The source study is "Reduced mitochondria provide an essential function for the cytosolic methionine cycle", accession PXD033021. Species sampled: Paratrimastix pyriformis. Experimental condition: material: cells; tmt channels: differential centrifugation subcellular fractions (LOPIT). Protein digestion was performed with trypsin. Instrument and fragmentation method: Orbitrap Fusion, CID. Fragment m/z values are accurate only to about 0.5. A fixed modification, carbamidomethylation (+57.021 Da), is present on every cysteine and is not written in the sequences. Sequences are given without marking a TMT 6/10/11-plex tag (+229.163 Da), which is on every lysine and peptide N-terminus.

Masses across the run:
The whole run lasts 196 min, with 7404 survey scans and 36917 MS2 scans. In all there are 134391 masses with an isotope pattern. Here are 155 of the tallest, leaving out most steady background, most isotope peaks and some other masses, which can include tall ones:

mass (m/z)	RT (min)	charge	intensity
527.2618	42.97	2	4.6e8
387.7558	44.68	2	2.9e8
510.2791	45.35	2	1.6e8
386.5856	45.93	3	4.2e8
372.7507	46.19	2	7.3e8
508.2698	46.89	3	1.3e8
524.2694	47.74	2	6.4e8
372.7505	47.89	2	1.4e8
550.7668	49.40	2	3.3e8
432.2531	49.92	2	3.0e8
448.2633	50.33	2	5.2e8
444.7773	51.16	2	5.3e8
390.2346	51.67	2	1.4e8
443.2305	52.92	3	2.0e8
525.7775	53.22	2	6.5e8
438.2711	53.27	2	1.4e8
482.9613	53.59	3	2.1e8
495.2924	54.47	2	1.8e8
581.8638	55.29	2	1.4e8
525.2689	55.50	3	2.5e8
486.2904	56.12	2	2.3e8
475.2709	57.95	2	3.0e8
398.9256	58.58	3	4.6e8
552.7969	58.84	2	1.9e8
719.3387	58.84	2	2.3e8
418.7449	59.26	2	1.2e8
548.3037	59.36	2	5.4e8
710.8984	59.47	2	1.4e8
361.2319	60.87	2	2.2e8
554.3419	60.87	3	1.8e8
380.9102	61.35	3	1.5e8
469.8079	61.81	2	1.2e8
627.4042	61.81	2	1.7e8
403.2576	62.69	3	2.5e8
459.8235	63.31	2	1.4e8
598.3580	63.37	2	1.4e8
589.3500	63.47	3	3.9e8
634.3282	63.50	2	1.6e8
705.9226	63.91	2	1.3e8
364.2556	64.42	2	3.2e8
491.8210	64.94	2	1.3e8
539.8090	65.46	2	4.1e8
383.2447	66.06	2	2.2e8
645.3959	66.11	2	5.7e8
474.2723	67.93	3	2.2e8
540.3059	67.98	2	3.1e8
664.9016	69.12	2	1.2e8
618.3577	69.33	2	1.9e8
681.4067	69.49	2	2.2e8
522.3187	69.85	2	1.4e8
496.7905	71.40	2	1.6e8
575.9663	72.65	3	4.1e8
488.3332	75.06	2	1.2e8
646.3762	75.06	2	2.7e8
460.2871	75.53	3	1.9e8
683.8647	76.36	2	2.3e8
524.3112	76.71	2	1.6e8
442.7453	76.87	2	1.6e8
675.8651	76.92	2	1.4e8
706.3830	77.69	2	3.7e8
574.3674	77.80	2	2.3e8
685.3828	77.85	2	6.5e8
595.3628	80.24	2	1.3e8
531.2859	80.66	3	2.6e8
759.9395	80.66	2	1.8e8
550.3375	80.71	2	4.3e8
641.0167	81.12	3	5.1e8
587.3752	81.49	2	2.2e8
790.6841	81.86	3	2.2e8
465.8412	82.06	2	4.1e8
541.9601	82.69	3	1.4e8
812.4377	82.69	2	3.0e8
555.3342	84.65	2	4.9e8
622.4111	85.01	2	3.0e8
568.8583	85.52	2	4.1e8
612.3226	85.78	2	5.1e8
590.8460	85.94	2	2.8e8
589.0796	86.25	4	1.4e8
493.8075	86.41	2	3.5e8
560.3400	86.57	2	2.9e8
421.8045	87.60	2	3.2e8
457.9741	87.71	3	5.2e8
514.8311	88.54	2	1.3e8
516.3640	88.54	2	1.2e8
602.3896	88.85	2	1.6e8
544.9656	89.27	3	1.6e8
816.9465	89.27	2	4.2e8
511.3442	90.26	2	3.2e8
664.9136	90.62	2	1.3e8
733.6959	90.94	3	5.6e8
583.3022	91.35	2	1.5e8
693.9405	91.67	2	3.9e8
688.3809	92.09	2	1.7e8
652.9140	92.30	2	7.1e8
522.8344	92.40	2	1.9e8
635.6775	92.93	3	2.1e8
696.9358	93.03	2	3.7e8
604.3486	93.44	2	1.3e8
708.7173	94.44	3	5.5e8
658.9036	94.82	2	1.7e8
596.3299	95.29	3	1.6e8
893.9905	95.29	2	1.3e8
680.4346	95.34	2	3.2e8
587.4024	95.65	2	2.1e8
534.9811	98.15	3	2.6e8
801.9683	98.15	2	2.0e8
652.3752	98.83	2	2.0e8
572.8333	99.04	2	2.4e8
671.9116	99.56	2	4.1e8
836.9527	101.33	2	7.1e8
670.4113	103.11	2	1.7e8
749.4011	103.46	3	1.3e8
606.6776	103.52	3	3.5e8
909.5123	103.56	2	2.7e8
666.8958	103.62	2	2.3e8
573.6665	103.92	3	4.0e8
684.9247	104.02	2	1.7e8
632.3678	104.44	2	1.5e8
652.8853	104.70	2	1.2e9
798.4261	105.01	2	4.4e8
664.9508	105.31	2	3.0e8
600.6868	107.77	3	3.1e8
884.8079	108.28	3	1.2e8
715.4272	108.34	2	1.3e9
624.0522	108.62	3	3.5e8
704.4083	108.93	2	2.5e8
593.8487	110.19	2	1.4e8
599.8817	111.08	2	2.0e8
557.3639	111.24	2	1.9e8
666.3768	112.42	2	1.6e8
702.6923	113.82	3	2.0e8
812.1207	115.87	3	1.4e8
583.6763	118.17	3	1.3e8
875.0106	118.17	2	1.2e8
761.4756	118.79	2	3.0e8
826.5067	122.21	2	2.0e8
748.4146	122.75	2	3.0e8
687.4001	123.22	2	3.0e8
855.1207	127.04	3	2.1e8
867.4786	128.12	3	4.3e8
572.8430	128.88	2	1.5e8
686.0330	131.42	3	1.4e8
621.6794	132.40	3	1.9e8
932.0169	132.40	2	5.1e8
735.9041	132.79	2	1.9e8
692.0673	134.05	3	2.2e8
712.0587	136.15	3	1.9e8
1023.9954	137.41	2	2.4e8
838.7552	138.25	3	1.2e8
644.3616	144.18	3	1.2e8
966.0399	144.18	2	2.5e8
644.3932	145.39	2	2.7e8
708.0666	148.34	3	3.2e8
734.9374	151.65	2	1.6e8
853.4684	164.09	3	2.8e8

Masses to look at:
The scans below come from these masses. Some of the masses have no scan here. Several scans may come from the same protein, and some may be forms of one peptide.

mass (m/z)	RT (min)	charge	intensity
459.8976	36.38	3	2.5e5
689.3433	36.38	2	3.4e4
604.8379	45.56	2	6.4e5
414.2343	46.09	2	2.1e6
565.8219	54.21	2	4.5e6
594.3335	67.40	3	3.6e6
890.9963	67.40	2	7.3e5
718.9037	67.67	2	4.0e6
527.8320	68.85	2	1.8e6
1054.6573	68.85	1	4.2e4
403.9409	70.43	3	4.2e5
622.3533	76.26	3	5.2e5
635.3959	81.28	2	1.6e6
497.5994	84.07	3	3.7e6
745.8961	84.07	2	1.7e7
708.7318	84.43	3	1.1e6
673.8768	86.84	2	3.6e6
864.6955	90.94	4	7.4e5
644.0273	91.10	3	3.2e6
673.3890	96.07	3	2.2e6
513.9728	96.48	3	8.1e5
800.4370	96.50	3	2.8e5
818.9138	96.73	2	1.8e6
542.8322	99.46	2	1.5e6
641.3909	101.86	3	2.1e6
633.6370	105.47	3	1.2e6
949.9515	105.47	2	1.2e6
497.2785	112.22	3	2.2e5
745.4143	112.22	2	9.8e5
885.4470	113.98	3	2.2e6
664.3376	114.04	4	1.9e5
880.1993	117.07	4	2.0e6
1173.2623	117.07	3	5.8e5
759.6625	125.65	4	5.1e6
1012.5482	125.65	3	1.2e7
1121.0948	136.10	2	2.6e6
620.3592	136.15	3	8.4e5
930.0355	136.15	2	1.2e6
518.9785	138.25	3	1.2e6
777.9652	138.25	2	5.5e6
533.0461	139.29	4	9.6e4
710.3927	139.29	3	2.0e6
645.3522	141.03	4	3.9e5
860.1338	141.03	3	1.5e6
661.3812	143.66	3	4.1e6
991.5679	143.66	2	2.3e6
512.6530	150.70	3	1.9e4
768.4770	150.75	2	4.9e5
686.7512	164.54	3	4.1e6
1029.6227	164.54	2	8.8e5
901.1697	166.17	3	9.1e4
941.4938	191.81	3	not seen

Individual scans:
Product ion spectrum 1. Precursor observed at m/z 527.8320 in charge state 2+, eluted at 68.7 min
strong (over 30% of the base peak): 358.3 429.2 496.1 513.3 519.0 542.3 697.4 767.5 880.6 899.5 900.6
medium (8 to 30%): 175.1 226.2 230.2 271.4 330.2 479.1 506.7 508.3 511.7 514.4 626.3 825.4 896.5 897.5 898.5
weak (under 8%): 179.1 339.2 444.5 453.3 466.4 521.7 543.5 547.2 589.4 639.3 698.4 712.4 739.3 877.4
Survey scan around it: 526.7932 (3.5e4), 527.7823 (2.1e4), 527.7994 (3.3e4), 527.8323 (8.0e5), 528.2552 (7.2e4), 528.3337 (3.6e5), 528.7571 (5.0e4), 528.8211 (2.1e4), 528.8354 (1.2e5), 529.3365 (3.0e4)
Hits: {"QALPQLR": "99%"}
Annotated peaks: y1 175.1 | a1 330.2 | b1 358.3 | b2 429.2 | y4 513.3 | precursor-H2O^2 519.0 | b3 542.3 | b3+i 543.5 | y5 626.3 | b4 639.3 | y6 697.4 | y6+i 698.4 | b5 767.5 | b6 880.6

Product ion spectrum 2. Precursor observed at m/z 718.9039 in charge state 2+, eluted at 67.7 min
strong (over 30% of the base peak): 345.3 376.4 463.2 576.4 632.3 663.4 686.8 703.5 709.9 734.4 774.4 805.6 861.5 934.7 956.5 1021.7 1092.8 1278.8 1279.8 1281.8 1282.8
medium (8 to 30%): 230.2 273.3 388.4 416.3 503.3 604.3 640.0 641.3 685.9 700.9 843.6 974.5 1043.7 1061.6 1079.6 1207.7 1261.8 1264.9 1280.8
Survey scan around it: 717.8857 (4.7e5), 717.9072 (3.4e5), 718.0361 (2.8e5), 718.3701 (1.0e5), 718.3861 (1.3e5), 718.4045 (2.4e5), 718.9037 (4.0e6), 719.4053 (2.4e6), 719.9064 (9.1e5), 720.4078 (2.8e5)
Hits: {"DASEAASLSK": "99%"}
Annotated peaks: b1 345.3 | y1 376.4 | a2 388.4 | b2 416.3 | y2 463.2 | b3 503.3 | y3 576.4 | a4 604.3 | b4 632.3 | y4 663.4 | b5 703.5 | precursor-H2O^2 709.9 | y5 734.4 | b6 774.4 | y6 805.6 | b7-H2O 843.6 | b7 861.5 | y7 934.7 | b8-H2O 956.5 | b8 974.5 | y8 1021.7 | b9-H2O 1043.7 | b9 1061.6 | y9 1092.8

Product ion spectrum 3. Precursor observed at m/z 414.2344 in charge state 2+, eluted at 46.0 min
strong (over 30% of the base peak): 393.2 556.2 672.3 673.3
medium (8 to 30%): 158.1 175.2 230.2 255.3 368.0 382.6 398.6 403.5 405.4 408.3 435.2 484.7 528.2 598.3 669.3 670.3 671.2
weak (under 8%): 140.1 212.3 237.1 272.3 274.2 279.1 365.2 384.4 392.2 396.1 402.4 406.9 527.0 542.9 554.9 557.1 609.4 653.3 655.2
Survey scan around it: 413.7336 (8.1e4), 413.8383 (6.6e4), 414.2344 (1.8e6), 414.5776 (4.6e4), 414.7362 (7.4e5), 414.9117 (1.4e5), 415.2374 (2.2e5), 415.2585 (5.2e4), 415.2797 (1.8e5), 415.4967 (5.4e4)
Hits: unassigned

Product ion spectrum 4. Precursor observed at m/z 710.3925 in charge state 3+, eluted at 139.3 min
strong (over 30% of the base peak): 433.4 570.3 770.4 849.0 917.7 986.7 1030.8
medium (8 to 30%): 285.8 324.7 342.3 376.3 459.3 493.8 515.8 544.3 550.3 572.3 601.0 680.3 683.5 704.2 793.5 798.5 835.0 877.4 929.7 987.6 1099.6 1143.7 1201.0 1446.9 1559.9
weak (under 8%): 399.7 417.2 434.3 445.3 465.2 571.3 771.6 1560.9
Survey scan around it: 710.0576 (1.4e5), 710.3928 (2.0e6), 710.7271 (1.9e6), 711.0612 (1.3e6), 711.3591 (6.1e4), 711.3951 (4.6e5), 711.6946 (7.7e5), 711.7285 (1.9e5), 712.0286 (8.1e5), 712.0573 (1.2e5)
Hits: {"GWAPEFLLGMDLHGK": "99%"}
Annotated peaks: y3^2 285.8 | y4^2 342.3 | y1 376.3 | y5^2 399.7 | y2 433.4 | y2+i 434.3 | a2 445.3 | b6^2 459.3 | y6^2 465.2 | y7^2 493.8 | b7^2 515.8 | b3 544.3 | y8^2 550.3 | y3 570.3 | y3+i 571.3 | b8^2 572.3 | b9^2 601.0 | y10^2 680.3 | y4 683.5 | b5 770.4 | y12^2 793.5 | y5 798.5 | b13^2 849.0 | b14^2 877.4 | b6 917.7 | y6 929.7 | y7 986.7 | y7+i 987.6 | b7 1030.8 | y8 1099.6 | b8 1143.7 | b9 1201.0 | b11 1446.9 | b12 1559.9 | b12+i 1560.9

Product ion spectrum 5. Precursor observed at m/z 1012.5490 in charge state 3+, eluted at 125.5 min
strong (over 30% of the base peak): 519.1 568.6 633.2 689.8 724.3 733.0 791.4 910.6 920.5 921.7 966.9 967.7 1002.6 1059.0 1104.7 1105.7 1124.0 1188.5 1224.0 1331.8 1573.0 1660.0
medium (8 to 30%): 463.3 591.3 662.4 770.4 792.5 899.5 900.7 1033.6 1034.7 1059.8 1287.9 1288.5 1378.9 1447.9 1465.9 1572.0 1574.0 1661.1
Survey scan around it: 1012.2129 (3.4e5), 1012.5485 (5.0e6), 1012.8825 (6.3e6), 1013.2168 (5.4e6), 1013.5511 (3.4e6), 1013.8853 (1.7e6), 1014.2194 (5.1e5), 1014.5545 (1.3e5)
Hits: {"NLLAEEHVEISPEQLALEEAQSK": "99%"}
Annotated peaks: y2 463.3 | b7^2 519.1 | b8^2 568.6 | y3 591.3 | y4 662.4 | b11^2 733.0 | b5 770.4 | y5 791.4 | y5+i 792.5 | b6 899.5 | y6 920.5 | b15^2 966.9 | y7 1033.6 | y7+i 1034.7 | b17^2 1059.0 | y8 1104.7 | y12 1572.0

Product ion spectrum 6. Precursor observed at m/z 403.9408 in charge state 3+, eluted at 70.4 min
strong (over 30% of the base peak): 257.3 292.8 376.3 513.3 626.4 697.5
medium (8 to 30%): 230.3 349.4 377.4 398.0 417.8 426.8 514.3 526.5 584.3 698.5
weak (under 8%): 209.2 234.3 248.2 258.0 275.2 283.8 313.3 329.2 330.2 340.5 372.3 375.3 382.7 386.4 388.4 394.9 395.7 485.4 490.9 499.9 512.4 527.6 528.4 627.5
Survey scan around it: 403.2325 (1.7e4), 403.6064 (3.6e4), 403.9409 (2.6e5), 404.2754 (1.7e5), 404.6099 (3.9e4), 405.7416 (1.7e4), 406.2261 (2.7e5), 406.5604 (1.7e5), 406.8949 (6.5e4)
Hits: {"VALIAHK": "99%"}
Annotated peaks: y2^2 or b3^2 257.3 | y3^2 292.8 | b1 329.2 | y4^2 or b5^2 349.4 | a2 372.3 | y1 376.3 | y1+i 377.4 | precursor-H2O^3 398.0 | b6^2 417.8 | a3 485.4 | y2 or b3 513.3 | y3 584.3 | b4 626.4 | b4+i 627.5 | y4 or b5 697.5

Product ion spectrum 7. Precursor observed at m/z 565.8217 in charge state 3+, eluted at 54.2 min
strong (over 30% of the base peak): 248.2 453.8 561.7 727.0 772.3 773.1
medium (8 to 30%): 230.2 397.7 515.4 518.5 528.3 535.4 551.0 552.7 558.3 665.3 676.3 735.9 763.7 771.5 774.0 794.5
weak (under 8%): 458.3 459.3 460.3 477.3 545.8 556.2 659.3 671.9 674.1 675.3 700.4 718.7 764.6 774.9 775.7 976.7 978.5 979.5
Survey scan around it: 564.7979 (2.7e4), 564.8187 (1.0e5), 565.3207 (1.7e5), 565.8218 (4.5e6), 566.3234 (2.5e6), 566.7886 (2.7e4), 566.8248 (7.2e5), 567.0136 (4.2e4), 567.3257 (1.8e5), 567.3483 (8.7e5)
Hits: unassigned

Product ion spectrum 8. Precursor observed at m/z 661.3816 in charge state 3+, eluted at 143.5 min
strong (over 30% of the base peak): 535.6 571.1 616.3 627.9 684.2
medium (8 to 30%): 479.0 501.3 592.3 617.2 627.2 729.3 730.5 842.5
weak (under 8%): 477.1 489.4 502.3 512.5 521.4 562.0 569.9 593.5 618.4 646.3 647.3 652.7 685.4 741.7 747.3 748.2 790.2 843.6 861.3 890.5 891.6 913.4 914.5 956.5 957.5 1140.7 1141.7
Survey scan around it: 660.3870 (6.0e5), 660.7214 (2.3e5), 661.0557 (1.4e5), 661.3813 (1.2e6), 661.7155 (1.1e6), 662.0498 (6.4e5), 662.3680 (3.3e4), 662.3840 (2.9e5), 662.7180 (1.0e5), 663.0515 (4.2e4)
Hits: {"QYAPPLGLALLDPTQR": "99%"}
Annotated peaks: b7^2 479.0 | y4 501.3 | y4+i 502.3 | b8^2 535.6 | b9^2 571.1 | b3 592.3 | b3+i 593.5 | y5 616.3 | y5+i 617.2 | b10^2 627.2 | b11^2 684.2 | y6 729.3 | y6+i 730.5 | y7 842.5 | y7+i 843.6 | y8 913.4 | b7 956.5 | b7+i 957.5 | b9 1140.7

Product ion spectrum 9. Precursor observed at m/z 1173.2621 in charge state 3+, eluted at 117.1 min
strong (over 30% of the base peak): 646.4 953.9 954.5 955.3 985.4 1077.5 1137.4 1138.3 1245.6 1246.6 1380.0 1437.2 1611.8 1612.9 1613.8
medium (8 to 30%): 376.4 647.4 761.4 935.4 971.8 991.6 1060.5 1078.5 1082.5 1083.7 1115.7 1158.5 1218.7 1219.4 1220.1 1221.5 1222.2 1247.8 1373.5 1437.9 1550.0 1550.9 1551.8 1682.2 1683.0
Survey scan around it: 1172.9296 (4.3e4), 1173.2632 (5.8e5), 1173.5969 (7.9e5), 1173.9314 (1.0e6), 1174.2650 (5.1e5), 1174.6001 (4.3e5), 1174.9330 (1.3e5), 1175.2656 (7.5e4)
Hits: {"GTNCLCFYPGPDKPYLVSGGDDGNVK": "90%"}
Annotated peaks: y1 376.4 | y4 646.4 | y4+i 647.4 | y5 761.4 | b6 935.4 | y14^2 953.9 | b13^2 985.4 | y9-NH3 or y16^2 1060.5 | y9 1077.5 | y9+i 1078.5 | b7 1082.5 | y18^2 1137.4 | y19^2 1218.7 | b17^2 1221.5 | b8 1245.6 | b22^2 1437.2 | y13 1550.0 | y13+i 1550.9 | b12 1611.8 | b12+i 1612.9

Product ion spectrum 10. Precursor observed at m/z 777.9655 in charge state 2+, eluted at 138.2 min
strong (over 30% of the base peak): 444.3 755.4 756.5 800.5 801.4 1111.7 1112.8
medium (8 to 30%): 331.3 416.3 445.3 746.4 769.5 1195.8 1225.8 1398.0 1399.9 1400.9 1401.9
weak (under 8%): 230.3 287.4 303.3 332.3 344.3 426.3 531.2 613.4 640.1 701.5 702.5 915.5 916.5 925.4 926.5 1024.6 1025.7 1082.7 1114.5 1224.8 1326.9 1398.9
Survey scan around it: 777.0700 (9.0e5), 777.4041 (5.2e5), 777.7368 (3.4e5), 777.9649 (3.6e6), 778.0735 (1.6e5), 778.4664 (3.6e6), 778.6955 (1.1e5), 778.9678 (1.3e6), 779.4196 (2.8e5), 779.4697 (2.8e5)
Hits: {"TLPVDVAVGIWR": "99%"}
Annotated peaks: a1 303.3 | b1 331.3 | y2-NH3 344.3 | a2 416.3 | b2-H2O 426.3 | b2 444.3 | b2+i 445.3 | y4 531.2 | y5-NH3 613.4 | y6 701.5 | b5 755.4 | y7 800.5 | y8 915.5 | b7 925.4 | b8 1024.6 | y10 1111.7 | y11 1224.8

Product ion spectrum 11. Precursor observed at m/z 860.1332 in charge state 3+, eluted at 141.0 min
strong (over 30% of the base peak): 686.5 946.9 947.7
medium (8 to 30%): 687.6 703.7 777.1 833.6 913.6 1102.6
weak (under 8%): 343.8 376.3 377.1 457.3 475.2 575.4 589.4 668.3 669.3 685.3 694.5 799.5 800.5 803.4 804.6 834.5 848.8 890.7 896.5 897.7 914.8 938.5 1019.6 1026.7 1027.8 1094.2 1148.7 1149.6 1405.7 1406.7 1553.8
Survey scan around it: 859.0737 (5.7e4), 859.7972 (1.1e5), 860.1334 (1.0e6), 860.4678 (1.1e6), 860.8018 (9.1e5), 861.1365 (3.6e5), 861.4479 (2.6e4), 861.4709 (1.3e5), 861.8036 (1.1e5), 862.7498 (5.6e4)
Hits: {"TMLEVSEEQEFINLPNVK": "99%"}
Annotated peaks: y4^2 343.8 | y1 376.3 | y1+i 377.1 | b3 575.4 | y4-NH3 669.3 | y4 686.5 | y4+i 687.6 | b10^2 703.7 | b11^2 777.1 | y5 799.5 | y5+i 800.5 | b5 803.4 | b5+i 804.6 | b12^2 833.6 | y6-NH3 896.5 | y6-NH3+i 897.7 | y6 913.6 | y6+i 914.8 | b14^2 946.9 | b7 1019.6 | y7 1026.7 | y7+i 1027.8 | b8 1148.7 | b8+i 1149.6 | b10 1405.7 | b10+i 1406.7

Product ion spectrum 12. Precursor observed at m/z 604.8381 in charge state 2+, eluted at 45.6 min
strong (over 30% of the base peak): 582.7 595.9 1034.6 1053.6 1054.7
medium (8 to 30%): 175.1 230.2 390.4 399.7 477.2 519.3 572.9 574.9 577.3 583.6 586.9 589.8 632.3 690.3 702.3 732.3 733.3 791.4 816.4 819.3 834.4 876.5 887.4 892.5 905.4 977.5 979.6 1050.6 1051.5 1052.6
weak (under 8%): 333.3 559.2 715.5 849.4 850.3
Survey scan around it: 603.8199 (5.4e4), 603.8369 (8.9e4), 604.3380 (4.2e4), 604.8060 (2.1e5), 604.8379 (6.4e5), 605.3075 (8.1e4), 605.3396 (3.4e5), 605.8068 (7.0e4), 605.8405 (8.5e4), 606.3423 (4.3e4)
Hits: {"STTITTAER": "99%"}
Annotated peaks: y1 175.1 | a2 390.4 | b3 519.3 | y5-H2O 559.2 | y5 577.3 | precursor-H2O^2 595.9 | b4 632.3 | y6 690.3 | b5-H2O 715.5 | b5 733.3 | y7 791.4 | b6-H2O 816.4 | b6 834.4 | b7-H2O 887.4 | y8 892.5 | b7 905.4 | b8 1034.6

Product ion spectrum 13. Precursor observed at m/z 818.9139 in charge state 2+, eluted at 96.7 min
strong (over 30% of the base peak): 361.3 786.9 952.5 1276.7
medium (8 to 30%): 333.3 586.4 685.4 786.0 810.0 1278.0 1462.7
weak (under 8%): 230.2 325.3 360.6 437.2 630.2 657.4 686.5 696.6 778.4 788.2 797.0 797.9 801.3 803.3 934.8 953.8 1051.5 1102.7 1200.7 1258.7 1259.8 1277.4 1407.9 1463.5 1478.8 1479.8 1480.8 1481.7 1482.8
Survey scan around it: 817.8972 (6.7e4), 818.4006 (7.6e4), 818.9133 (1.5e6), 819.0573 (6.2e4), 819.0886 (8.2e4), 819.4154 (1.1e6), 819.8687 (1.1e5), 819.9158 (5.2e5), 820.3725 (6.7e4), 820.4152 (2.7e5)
Hits: {"MPQVPTTSEFDR": "90%"}
Annotated peaks: a1 333.3 | b1 361.3 | y3 437.2 | b3 586.4 | a4 657.4 | b4 685.4 | b4+i 686.5 | precursor-H2O^2 810.0 | y8 952.5 | y9 1051.5 | b9 1200.7 | y11-H2O 1258.7 | y11-H2O+i 1259.8 | y11 1276.7 | b11 1462.7

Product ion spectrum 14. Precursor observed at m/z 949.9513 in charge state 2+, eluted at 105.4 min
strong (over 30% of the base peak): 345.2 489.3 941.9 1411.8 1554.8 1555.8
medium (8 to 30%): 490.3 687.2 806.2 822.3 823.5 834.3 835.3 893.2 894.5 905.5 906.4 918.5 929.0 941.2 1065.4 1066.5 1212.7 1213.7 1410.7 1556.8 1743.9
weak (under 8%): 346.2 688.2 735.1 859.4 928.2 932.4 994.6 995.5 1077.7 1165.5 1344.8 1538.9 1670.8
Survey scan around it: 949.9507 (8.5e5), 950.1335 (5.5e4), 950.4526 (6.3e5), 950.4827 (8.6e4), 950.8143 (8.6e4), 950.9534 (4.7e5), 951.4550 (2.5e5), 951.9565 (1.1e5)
Hits: {"DPNMFATASMDNSIR": "99%"}
Annotated peaks: b1 345.2 | y4 489.3 | y4+i 490.3 | b4 687.2 | y6 735.1 | a5 806.2 | y7 822.3 | b5 834.3 | y8 893.2 | b6 905.5 | b6+i 906.4 | precursor-H2O^2 941.2 | precursor-NH3^2 941.9 | y9 994.6 | y10 1065.4 | b8 1077.7 | y11 1212.7 | b11 1410.7 | y14 1554.8

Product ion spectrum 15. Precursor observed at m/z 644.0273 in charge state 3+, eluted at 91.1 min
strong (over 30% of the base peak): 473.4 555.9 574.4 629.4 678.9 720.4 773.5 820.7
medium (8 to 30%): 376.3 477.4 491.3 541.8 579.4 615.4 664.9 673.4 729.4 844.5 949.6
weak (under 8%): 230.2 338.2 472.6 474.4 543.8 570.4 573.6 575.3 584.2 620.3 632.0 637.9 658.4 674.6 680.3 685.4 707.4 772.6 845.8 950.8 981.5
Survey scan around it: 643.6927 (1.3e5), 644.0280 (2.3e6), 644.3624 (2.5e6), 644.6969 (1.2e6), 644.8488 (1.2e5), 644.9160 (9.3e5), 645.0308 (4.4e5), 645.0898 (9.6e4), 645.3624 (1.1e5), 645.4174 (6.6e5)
Hits: {"LVSEDAHEFVTPK": "99%"}
Annotated peaks: y1 376.3 | y2 473.4 | y2+i 474.4 | b7^2 491.3 | y7^2 543.8 | b8^2 555.9 | y8-H2O^2 570.4 | y3 574.4 | y3+i 575.3 | y8^2 579.4 | b9-H2O^2 620.3 | b9^2 629.4 | b4 658.4 | y4 673.4 | y4+i 674.6 | b10^2 678.9 | b11-H2O^2 720.4 | b11^2 729.4 | b5 773.5 | y5 820.7 | b6 844.5 | y6 949.6 | y6+i 950.8 | b7 981.5

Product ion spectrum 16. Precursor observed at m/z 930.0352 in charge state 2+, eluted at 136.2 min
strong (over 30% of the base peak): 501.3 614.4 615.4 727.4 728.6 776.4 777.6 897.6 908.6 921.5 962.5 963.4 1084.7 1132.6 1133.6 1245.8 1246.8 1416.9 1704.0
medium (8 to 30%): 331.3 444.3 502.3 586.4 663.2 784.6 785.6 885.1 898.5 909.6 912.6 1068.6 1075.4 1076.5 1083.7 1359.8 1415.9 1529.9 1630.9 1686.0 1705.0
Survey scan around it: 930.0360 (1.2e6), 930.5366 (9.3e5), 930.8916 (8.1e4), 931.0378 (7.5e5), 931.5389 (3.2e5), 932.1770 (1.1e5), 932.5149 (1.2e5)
Hits: {"TLGIIGLGEIGTCVAR": "99%"}
Annotated peaks: b1 331.3 | b2 444.3 | b3 501.3 | b3+i 502.3 | a4 586.4 | b4 614.4 | b4+i 615.4 | y6 663.2 | b5 727.4 | b5+i 728.6 | y7 776.4 | b6 784.6 | b6+i 785.6 | b7 897.6 | b7+i 898.5 | y9 962.5 | y9+i 963.4 | y10 1075.4 | b9 1083.7 | y11 1132.6 | y12 1245.8 | y14 1415.9

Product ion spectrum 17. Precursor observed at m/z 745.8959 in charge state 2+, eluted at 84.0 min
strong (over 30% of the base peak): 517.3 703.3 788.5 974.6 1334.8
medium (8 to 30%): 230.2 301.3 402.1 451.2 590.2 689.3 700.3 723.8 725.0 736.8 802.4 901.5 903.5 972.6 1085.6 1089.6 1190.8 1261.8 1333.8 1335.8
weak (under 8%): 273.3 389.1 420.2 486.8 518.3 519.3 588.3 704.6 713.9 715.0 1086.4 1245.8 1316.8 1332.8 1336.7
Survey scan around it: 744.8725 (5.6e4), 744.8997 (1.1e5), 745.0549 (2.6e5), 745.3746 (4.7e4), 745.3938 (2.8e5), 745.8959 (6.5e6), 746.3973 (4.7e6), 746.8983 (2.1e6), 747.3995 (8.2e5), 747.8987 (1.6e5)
Hits: {"ATDADVVALCAR": "99%"}
Annotated peaks: a1 273.3 | b1 301.3 | y3-NH3 389.1 | b2 402.1 | b3 517.3 | b3+i 518.3 | b4 588.3 | y5 590.2 | y6 689.3 | b5 703.3 | precursor-H2O^2 736.8 | y7 788.5 | b6 802.4 | b7 901.5 | y8 903.5 | b8 972.6 | y9 974.6 | b9 1085.6 | b9+i 1086.4 | y10 1089.6 | y11 1190.8 | b10 1245.8 | b11 1316.8

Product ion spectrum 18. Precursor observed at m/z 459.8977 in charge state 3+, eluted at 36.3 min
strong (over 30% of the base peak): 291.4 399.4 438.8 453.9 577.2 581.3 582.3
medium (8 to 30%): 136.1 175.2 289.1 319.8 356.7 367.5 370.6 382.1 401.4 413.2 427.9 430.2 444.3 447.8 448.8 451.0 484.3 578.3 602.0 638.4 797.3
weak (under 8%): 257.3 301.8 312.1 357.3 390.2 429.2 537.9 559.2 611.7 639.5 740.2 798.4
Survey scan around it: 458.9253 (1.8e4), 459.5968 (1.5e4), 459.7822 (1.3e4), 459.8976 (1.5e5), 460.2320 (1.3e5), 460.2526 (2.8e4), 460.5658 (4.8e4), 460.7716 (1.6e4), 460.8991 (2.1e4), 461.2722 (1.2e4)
Hits: {"AEM[+15.9949]YGPATHR": "99%"}
Annotated peaks: immonium Y 136.1 | y1 175.2 | y5^2 291.4 | y2 312.1 | y6^2 319.8 | b5-H2O^2 390.2 | b5^2 399.4 | y7^2 401.4 | y3 413.2 | b2 430.2 | b6-H2O^2 438.8 | b6^2 447.8 | precursor-H2O^3 453.9 | y4 484.3 | b3-H2O 559.2 | b3 577.2 | b3+i 578.3 | y5 581.3 | y5+i 582.3 | y6 638.4 | y6+i 639.5 | b5 797.3 | b5+i 798.4

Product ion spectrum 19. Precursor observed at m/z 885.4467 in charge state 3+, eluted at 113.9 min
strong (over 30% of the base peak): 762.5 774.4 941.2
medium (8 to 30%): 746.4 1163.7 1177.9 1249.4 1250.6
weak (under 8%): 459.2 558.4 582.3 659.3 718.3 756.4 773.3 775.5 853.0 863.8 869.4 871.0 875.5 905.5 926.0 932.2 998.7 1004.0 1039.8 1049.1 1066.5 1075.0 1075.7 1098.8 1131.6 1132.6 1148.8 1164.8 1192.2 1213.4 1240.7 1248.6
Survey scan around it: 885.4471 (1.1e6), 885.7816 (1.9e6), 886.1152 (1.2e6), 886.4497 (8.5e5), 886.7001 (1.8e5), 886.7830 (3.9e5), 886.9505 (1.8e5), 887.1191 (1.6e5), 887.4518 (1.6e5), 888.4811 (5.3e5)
Hits: {"AGTVTDMPEGFRPPSYAAAFSPR": "99%"}
Annotated peaks: b3 459.2 | b4 558.4 | y11^2 582.3 | b12^2 746.4 | b6-H2O 756.4 | y14^2 762.5 | b6 774.4 | b6+i 775.5 | y16^2 875.5 | b7 905.5 | y17-H2O^2 932.2 | y17^2 941.2 | b18^2 1039.8 | y19^2 1049.1 | y10 1066.5 | b19^2 1075.0 | y20^2 1098.8 | b9 1131.6 | b9+i 1132.6 | y11 1163.7 | y11+i 1164.8 | y22^2 1177.9 | b21^2 1192.2

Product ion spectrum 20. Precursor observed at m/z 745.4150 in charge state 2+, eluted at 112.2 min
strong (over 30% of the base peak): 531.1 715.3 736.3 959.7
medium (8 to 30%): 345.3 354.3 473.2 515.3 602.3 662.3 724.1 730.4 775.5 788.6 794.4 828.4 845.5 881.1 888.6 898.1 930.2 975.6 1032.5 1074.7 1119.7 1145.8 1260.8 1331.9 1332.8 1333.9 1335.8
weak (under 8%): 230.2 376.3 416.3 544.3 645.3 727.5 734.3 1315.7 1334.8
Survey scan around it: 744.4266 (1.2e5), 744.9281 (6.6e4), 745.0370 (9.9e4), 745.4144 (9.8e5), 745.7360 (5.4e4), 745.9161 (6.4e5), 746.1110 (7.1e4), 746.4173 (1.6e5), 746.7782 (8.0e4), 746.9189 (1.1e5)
Hits: {"DADAIIFGSPVR": "99%"}
Annotated peaks: b1 345.3 | y3-NH3 354.3 | b2 416.3 | y5 515.3 | b3 531.1 | b4 602.3 | y6-NH3 645.3 | y6 662.3 | b5 715.3 | precursor-H2O^2 736.3 | y7 775.5 | b6 828.4 | y8 888.6 | y9 959.7 | b7 975.6 | b8 1032.5 | y10 1074.7 | b9 1119.7 | y11 1145.8 | b11 1315.7

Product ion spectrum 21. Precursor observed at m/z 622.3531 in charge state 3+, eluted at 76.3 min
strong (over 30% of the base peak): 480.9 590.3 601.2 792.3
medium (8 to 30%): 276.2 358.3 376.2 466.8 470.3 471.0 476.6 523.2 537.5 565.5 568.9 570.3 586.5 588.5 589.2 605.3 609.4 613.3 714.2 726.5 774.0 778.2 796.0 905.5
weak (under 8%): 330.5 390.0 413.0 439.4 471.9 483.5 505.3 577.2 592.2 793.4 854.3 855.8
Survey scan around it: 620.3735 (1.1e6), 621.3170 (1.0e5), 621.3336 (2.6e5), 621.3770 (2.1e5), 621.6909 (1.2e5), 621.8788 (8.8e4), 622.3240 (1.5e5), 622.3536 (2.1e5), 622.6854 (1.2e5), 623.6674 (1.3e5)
Hits: {"NVVLAPHLGSAATETR": "80%", "anything else": "20%"}
Annotated peaks: y2 276.2 | b7^2 480.9 | b8^2 537.5 | y11^2 570.3 | y5 577.2 | b10^2 609.4 | b5 726.5 | y8 792.3 | y8+i 793.4 | y9 905.5

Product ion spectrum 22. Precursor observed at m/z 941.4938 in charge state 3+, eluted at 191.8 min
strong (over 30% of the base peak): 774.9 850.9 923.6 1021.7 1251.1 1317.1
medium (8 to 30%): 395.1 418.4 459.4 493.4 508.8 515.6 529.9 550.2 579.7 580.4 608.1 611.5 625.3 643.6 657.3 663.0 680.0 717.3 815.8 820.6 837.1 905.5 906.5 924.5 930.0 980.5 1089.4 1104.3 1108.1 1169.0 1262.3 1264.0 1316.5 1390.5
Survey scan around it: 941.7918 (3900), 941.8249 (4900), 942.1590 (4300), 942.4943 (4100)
Hits: no reliable match

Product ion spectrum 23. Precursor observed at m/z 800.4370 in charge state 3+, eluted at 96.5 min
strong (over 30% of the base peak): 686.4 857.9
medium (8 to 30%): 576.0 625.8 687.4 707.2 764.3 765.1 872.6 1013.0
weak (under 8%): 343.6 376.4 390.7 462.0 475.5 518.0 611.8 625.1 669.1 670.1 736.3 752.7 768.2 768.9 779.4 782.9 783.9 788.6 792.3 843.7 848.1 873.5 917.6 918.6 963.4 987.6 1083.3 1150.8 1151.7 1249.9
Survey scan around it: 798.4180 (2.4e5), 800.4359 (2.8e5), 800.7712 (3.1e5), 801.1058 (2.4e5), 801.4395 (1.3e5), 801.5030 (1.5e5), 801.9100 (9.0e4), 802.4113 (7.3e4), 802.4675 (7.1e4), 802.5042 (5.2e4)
Hits: {"THAIAGAALDVYDGEPNVK": "99%"}
Annotated peaks: y1 376.4 | b8^2 462.0 | y2 475.5 | b10^2 or y8^2 576.0 | y9^2 or b11^2 625.8 | y4 686.4 | y4+i 687.4 | b12^2 707.2 | b13^2 764.3 | b15^2 857.9 | y6 872.6 | y6+i 873.5 | y7 987.6

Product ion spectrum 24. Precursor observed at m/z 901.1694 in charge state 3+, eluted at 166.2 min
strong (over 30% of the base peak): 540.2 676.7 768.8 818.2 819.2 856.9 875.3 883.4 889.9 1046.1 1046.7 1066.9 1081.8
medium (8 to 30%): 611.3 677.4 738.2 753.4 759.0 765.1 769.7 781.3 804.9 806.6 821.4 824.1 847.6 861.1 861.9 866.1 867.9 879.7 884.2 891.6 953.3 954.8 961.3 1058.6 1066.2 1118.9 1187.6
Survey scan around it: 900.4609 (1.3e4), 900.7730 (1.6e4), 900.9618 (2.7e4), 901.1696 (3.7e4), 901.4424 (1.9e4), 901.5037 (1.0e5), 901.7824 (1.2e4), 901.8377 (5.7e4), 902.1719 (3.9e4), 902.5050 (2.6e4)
Hits: {"VTMGHVAISNILAVLN[+0.9840]GGIAPNPVN": "80%", "anything else": "20%"}
Annotated peaks: y5 540.2 | y6 611.3 | b11^2 676.7 | b13^2 768.8 | y8 781.3 | b14^2 818.2 | y9-NH3 821.4 | b15-H2O^2 866.1 | b15^2 875.3 | y10 953.3 | b17^2 961.3 | b19^2 1046.1 | b20^2 1081.8

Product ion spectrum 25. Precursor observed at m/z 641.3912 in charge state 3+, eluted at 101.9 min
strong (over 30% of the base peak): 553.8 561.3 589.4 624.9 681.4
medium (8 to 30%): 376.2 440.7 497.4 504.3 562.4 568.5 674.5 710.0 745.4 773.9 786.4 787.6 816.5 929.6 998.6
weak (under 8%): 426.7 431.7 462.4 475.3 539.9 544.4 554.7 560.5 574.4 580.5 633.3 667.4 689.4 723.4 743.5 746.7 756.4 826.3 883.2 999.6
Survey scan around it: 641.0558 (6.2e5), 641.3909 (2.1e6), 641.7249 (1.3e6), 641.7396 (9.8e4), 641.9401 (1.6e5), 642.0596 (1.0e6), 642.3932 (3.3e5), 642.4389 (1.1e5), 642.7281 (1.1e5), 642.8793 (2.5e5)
Hits: {"LNAQSHLLAALGQK": "99%"}
Annotated peaks: y1 376.2 | b6^2 440.7 | b7^2 497.4 | y2 504.3 | y3-NH3 544.4 | b8^2 553.8 | y3 561.3 | y3+i 562.4 | b9-H2O^2 580.5 | b9^2 589.4 | b10^2 624.9 | y4 674.5 | b11^2 681.4 | b12^2 710.0 | b5 743.5 | y5 745.4 | b13^2 773.9 | y6 816.5 | y7 929.6

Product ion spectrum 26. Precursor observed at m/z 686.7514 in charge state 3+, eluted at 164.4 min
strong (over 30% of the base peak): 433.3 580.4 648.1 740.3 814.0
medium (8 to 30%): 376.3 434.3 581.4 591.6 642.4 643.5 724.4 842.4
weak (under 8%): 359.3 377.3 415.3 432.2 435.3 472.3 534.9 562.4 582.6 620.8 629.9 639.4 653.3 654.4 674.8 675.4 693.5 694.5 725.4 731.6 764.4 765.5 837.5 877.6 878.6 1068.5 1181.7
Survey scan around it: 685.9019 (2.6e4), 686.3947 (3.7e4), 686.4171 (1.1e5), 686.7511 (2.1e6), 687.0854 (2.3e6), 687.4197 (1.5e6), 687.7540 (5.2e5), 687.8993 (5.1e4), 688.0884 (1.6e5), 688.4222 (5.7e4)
Hits: {"ELGLPSNQILALFGK": "99%"}
Annotated peaks: y1 376.3 | y1+i 377.3 | y2 433.3 | y2+i 434.3 | b2 472.3 | b8^2 534.9 | y3 580.4 | y3+i 581.4 | b9^2 591.6 | b4 642.4 | b4+i 643.5 | b10^2 648.1 | y4 693.5 | y4+i 694.5 | b12^2 740.3 | y5 764.4 | b13^2 814.0 | b14^2 842.4 | y6 877.6 | y6+i 878.6 | b9 1181.7

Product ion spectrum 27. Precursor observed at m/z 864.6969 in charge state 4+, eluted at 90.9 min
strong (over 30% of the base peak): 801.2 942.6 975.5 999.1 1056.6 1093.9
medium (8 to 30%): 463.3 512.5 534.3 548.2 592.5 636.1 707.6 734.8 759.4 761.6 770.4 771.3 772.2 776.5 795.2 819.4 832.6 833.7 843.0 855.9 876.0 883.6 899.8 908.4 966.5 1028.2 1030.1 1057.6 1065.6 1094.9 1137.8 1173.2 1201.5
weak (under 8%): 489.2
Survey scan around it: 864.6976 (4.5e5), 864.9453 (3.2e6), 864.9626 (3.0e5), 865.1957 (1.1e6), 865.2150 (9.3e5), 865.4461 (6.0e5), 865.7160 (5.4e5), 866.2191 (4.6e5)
Hits: {"MQPLALGTAASGADQSGEQKPAEGAAAEGQR": "90%"}
Annotated peaks: y12^2 707.6 | y8 759.4 | b5 770.4 | b5+i 771.3 | b6 883.6 | y16^2 908.4 | y11 1056.6 | y11+i 1057.6 | y20^2 1093.9

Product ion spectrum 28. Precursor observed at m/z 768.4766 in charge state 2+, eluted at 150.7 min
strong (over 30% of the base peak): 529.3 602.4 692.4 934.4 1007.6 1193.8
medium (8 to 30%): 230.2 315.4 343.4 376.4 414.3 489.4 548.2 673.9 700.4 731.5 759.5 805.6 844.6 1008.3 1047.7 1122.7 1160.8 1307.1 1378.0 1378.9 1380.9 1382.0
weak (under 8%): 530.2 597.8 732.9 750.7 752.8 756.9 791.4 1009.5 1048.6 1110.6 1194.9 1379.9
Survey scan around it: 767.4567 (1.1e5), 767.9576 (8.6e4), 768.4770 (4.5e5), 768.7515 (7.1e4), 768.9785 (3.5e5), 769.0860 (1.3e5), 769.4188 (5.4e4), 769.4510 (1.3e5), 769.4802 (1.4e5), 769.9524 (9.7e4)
Hits: {"IADYLELLK": "99%"}
Annotated peaks: a1 315.4 | b1 343.4 | y1 376.4 | b2 414.3 | y2 489.4 | b3 529.3 | b3+i 530.2 | y3 602.4 | b4 692.4 | y4 731.5 | precursor-H2O^2 759.5 | b5 805.6 | y5 844.6 | b6 934.4 | y6 1007.6 | b7 1047.7 | b7+i 1048.6 | y7 1122.7 | b8 1160.8 | y8 1193.8 | y8+i 1194.9

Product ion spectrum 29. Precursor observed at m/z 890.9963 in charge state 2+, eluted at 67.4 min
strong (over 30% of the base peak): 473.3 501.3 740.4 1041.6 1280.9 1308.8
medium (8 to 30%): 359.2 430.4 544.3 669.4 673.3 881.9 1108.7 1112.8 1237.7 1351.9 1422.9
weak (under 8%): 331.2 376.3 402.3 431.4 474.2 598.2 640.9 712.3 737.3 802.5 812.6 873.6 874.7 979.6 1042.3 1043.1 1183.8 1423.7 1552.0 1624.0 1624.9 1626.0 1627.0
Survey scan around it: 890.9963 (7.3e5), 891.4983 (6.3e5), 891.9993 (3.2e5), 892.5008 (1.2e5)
Hits: {"EAAPAAPAAEEAPK": "99%"}
Annotated peaks: a1 331.2 | b1 359.2 | y1 376.3 | a2 402.3 | b2 430.4 | b2+i 431.4 | y2 or a3 473.3 | b3 501.3 | y3 544.3 | b4 598.2 | y11^2 640.9 | b5 669.4 | y4 673.3 | b6 740.4 | y5 802.5 | y6 873.6 | y6+i 874.7 | precursor-H2O^2 881.9 | b9 979.6 | y8 1041.6 | b10 1108.7 | y9 1112.8 | y10 1183.8 | b11 1237.7 | y11 1280.9 | b12 1308.8 | y12 1351.9 | y13 1422.9

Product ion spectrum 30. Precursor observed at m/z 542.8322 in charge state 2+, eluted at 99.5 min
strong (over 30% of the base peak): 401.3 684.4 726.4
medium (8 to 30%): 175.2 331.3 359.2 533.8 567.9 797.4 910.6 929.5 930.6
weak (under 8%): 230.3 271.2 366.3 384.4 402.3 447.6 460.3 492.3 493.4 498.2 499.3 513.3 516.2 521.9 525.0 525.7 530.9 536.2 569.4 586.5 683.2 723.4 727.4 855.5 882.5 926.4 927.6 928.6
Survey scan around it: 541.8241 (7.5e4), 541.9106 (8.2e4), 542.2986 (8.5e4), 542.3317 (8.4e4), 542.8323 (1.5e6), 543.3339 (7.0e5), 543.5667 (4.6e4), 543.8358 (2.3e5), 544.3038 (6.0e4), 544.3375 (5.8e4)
Hits: {"EPLDLIR": "95%"}
Annotated peaks: y1 175.2 | y2-NH3 271.2 | a1 331.3 | b1 359.2 | y3 401.3 | y3+i 402.3 | y4-NH3 499.3 | y4 516.2 | precursor-H2O^2 533.8 | b3 569.4 | b4 684.4 | y6 726.4 | y6+i 727.4 | b5 797.4 | b6 910.6

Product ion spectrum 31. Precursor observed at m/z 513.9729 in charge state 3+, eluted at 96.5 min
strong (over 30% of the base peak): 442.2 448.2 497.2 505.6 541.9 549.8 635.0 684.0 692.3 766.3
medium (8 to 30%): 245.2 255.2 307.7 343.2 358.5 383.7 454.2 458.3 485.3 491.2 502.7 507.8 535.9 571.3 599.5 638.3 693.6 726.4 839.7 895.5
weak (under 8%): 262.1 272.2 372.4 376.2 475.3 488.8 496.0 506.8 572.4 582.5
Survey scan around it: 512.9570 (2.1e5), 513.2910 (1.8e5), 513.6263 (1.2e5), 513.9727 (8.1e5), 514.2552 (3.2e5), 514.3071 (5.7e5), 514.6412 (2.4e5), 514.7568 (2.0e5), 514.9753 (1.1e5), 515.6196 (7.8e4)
Hits: {"IDRELLEVAPR": "99%"}
Annotated peaks: y2-NH3 255.2 | y2 272.2 | b3^2 307.7 | y3 or b1 343.2 | b4^2 372.4 | y4 442.2 | b2 458.3 | b6^2 485.3 | y9^2 541.9 | b7^2 549.8 | y5 571.3 | y5+i 572.4 | y10^2 or b8^2 599.5 | b9^2 635.0 | b4-NH3 726.4

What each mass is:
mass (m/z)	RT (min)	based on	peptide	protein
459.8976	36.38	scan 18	AEM[+15.9949]YGPATHR	PAS domain S-box protein (A0ABQ8UHE1)
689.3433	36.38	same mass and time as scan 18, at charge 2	AEM[+15.9949]YGPATHR	PAS domain S-box protein (A0ABQ8UHE1)
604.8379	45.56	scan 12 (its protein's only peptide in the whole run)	STTITTAER	DNA polymerase epsilon catalytic subunit (A0ABQ8UNM0) (rests on one peptide)
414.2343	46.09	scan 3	no label	-
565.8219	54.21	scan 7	no label	-
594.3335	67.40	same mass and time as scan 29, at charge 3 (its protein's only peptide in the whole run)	EAAPAAPAAEEAPK	CS domain protein (A0ABQ8UUP5) (rests on one peptide)
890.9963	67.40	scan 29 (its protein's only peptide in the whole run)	EAAPAAPAAEEAPK	CS domain protein (A0ABQ8UUP5) (rests on one peptide)
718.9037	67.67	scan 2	DASEAASLSK	PAS domain S-box protein (A0ABQ8UHE1)
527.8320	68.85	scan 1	QALPQLR	Defective in cullin neddylation protein (A0ABQ8UZF0)
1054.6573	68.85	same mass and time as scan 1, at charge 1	QALPQLR	Defective in cullin neddylation protein (A0ABQ8UZF0)
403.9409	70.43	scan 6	VALIAHK	deoxyribose-phosphate aldolase (A0ABQ8ULX1)
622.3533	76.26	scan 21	NVVLAPHLGSAATETR (uncertain)	Glyoxylate reductase (A0ABQ8UBM3), if the peptide is right
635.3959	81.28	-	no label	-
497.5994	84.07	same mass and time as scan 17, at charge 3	ATDADVVALCAR	deoxyribose-phosphate aldolase (A0ABQ8ULX1)
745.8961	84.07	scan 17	ATDADVVALCAR	deoxyribose-phosphate aldolase (A0ABQ8ULX1)
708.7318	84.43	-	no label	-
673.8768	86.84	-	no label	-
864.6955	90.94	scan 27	MQPLALGTAASGADQSGEQKPAEGAAAEGQR	Uncharacterized protein (A0ABQ8UPX3)
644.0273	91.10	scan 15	LVSEDAHEFVTPK	WSKP1 protein (A0ABQ8UGE2)
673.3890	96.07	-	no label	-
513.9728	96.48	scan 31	IDRELLEVAPR	Glyoxylate reductase (A0ABQ8UBM3)
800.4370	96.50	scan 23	THAIAGAALDVYDGEPNVK	Glyoxylate reductase (A0ABQ8UBM3)
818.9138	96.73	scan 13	MPQVPTTSEFDR	Transmembrane CLPTM1 family protein (A0ABQ8UM54)
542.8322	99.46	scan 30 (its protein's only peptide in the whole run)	EPLDLIR	LSM3 (A0ABQ8UWX9) (rests on one peptide)
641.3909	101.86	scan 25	LNAQSHLLAALGQK	Uncharacterized protein (A0ABQ8UPX3)
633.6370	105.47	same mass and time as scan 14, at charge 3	DPNMFATASMDNSIR	Coatomer subunit beta' (A0ABQ9YMM1)
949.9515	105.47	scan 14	DPNMFATASMDNSIR	Coatomer subunit beta' (A0ABQ9YMM1)
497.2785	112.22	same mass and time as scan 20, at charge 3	DADAIIFGSPVR	deoxyribose-phosphate aldolase (A0ABQ8ULX1)
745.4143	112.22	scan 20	DADAIIFGSPVR	deoxyribose-phosphate aldolase (A0ABQ8ULX1)
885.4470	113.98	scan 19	AGTVTDMPEGFRPPSYAAAFSPR	PAS domain S-box protein (A0ABQ8UHE1)
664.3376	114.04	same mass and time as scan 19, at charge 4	AGTVTDMPEGFRPPSYAAAFSPR	PAS domain S-box protein (A0ABQ8UHE1)
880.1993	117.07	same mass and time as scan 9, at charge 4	GTNCLCFYPGPDKPYLVSGGDDGNVK	Coatomer subunit beta' (A0ABQ9YMM1)
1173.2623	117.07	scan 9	GTNCLCFYPGPDKPYLVSGGDDGNVK	Coatomer subunit beta' (A0ABQ9YMM1)
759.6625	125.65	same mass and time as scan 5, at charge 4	NLLAEEHVEISPEQLALEEAQSK	Transmembrane CLPTM1 family protein (A0ABQ8UM54)
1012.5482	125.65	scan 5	NLLAEEHVEISPEQLALEEAQSK	Transmembrane CLPTM1 family protein (A0ABQ8UM54)
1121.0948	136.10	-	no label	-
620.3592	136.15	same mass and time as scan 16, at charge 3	TLGIIGLGEIGTCVAR	Glyoxylate reductase (A0ABQ8UBM3)
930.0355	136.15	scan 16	TLGIIGLGEIGTCVAR	Glyoxylate reductase (A0ABQ8UBM3)
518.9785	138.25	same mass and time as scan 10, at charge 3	TLPVDVAVGIWR	Defective in cullin neddylation protein (A0ABQ8UZF0)
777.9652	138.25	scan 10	TLPVDVAVGIWR	Defective in cullin neddylation protein (A0ABQ8UZF0)
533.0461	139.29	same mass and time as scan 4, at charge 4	GWAPEFLLGMDLHGK	Glyoxylate reductase (A0ABQ8UBM3)
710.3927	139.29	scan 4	GWAPEFLLGMDLHGK	Glyoxylate reductase (A0ABQ8UBM3)
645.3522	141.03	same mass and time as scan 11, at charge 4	TMLEVSEEQEFINLPNVK	WSKP1 protein (A0ABQ8UGE2)
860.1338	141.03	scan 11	TMLEVSEEQEFINLPNVK	WSKP1 protein (A0ABQ8UGE2)
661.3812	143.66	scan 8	QYAPPLGLALLDPTQR	RNA cytidine acetyltransferase (A0ABQ8UV75)
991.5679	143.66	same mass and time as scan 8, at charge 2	QYAPPLGLALLDPTQR	RNA cytidine acetyltransferase (A0ABQ8UV75)
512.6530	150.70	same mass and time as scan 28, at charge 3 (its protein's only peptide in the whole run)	IADYLELLK	Leucine-rich repeat-containing protein 51 (A0ABQ8UUS7) (rests on one peptide)
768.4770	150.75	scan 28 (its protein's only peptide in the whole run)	IADYLELLK	Leucine-rich repeat-containing protein 51 (A0ABQ8UUS7) (rests on one peptide)
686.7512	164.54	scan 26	ELGLPSNQILALFGK	RNA cytidine acetyltransferase (A0ABQ8UV75)
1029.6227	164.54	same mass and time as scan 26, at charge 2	ELGLPSNQILALFGK	RNA cytidine acetyltransferase (A0ABQ8UV75)
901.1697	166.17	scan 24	VTMGHVAISNILAVLN[+0.9840]GGIAPNPVN (uncertain)	Glyoxylate reductase (A0ABQ8UBM3), if the peptide is right
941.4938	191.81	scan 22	no label	-

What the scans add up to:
- Scans 1 and 10: 2 peptides of Defective in cullin neddylation protein (PAPYR_403, A0ABQ8UZF0). These scans cover residues 166-172 and 199-210 of its 288 residues.
- Scans 2, 18 and 19: 3 peptides of PAS domain S-box protein (PAPYR_6182, A0ABQ8UHE1). These scans cover residues 902-911, 1011-1020 and 1147-1169 of its 1732 residues.
- Scans 4, 16, 23 and 31: 4 peptides of Glyoxylate reductase (PAPYR_9595, A0ABQ8UBM3). These scans cover residues 44-54, 120-150 and 238-256 of its 304 residues. Scans 21 and 24 may belong here too.
- Scans 5 and 13: 2 peptides of Transmembrane CLPTM1 family protein (PAPYR_3652, A0ABQ8UM54). These scans cover residues 59-70 and 188-210 of its 648 residues.
- Scans 6, 17 and 20: 3 peptides of deoxyribose-phosphate aldolase (PAPYR_5681, A0ABQ8ULX1). These scans cover residues 55-66, 177-183 and 250-261 of its 480 residues.
- Scans 8 and 26: 2 peptides of RNA cytidine acetyltransferase (PAPYR_795, A0ABQ8UV75). These scans cover residues 153-168 and 258-272 of its 445 residues.
- Scans 9 and 14: 2 peptides of Coatomer subunit beta' (PAPYR_10407, A0ABQ9YMM1). These scans cover residues 106-120 and 139-164 of its 837 residues.
- Scans 11 and 15: 2 peptides of WSKP1 protein (PAPYR_6007, A0ABQ8UGE2). These scans cover residues 21-33 and 44-61 of its 167 residues.
- Scans 25 and 27: 2 peptides of Uncharacterized protein (PAPYR_2242, A0ABQ8UPX3). These scans cover residues 200-230 and 513-526 of its 829 residues.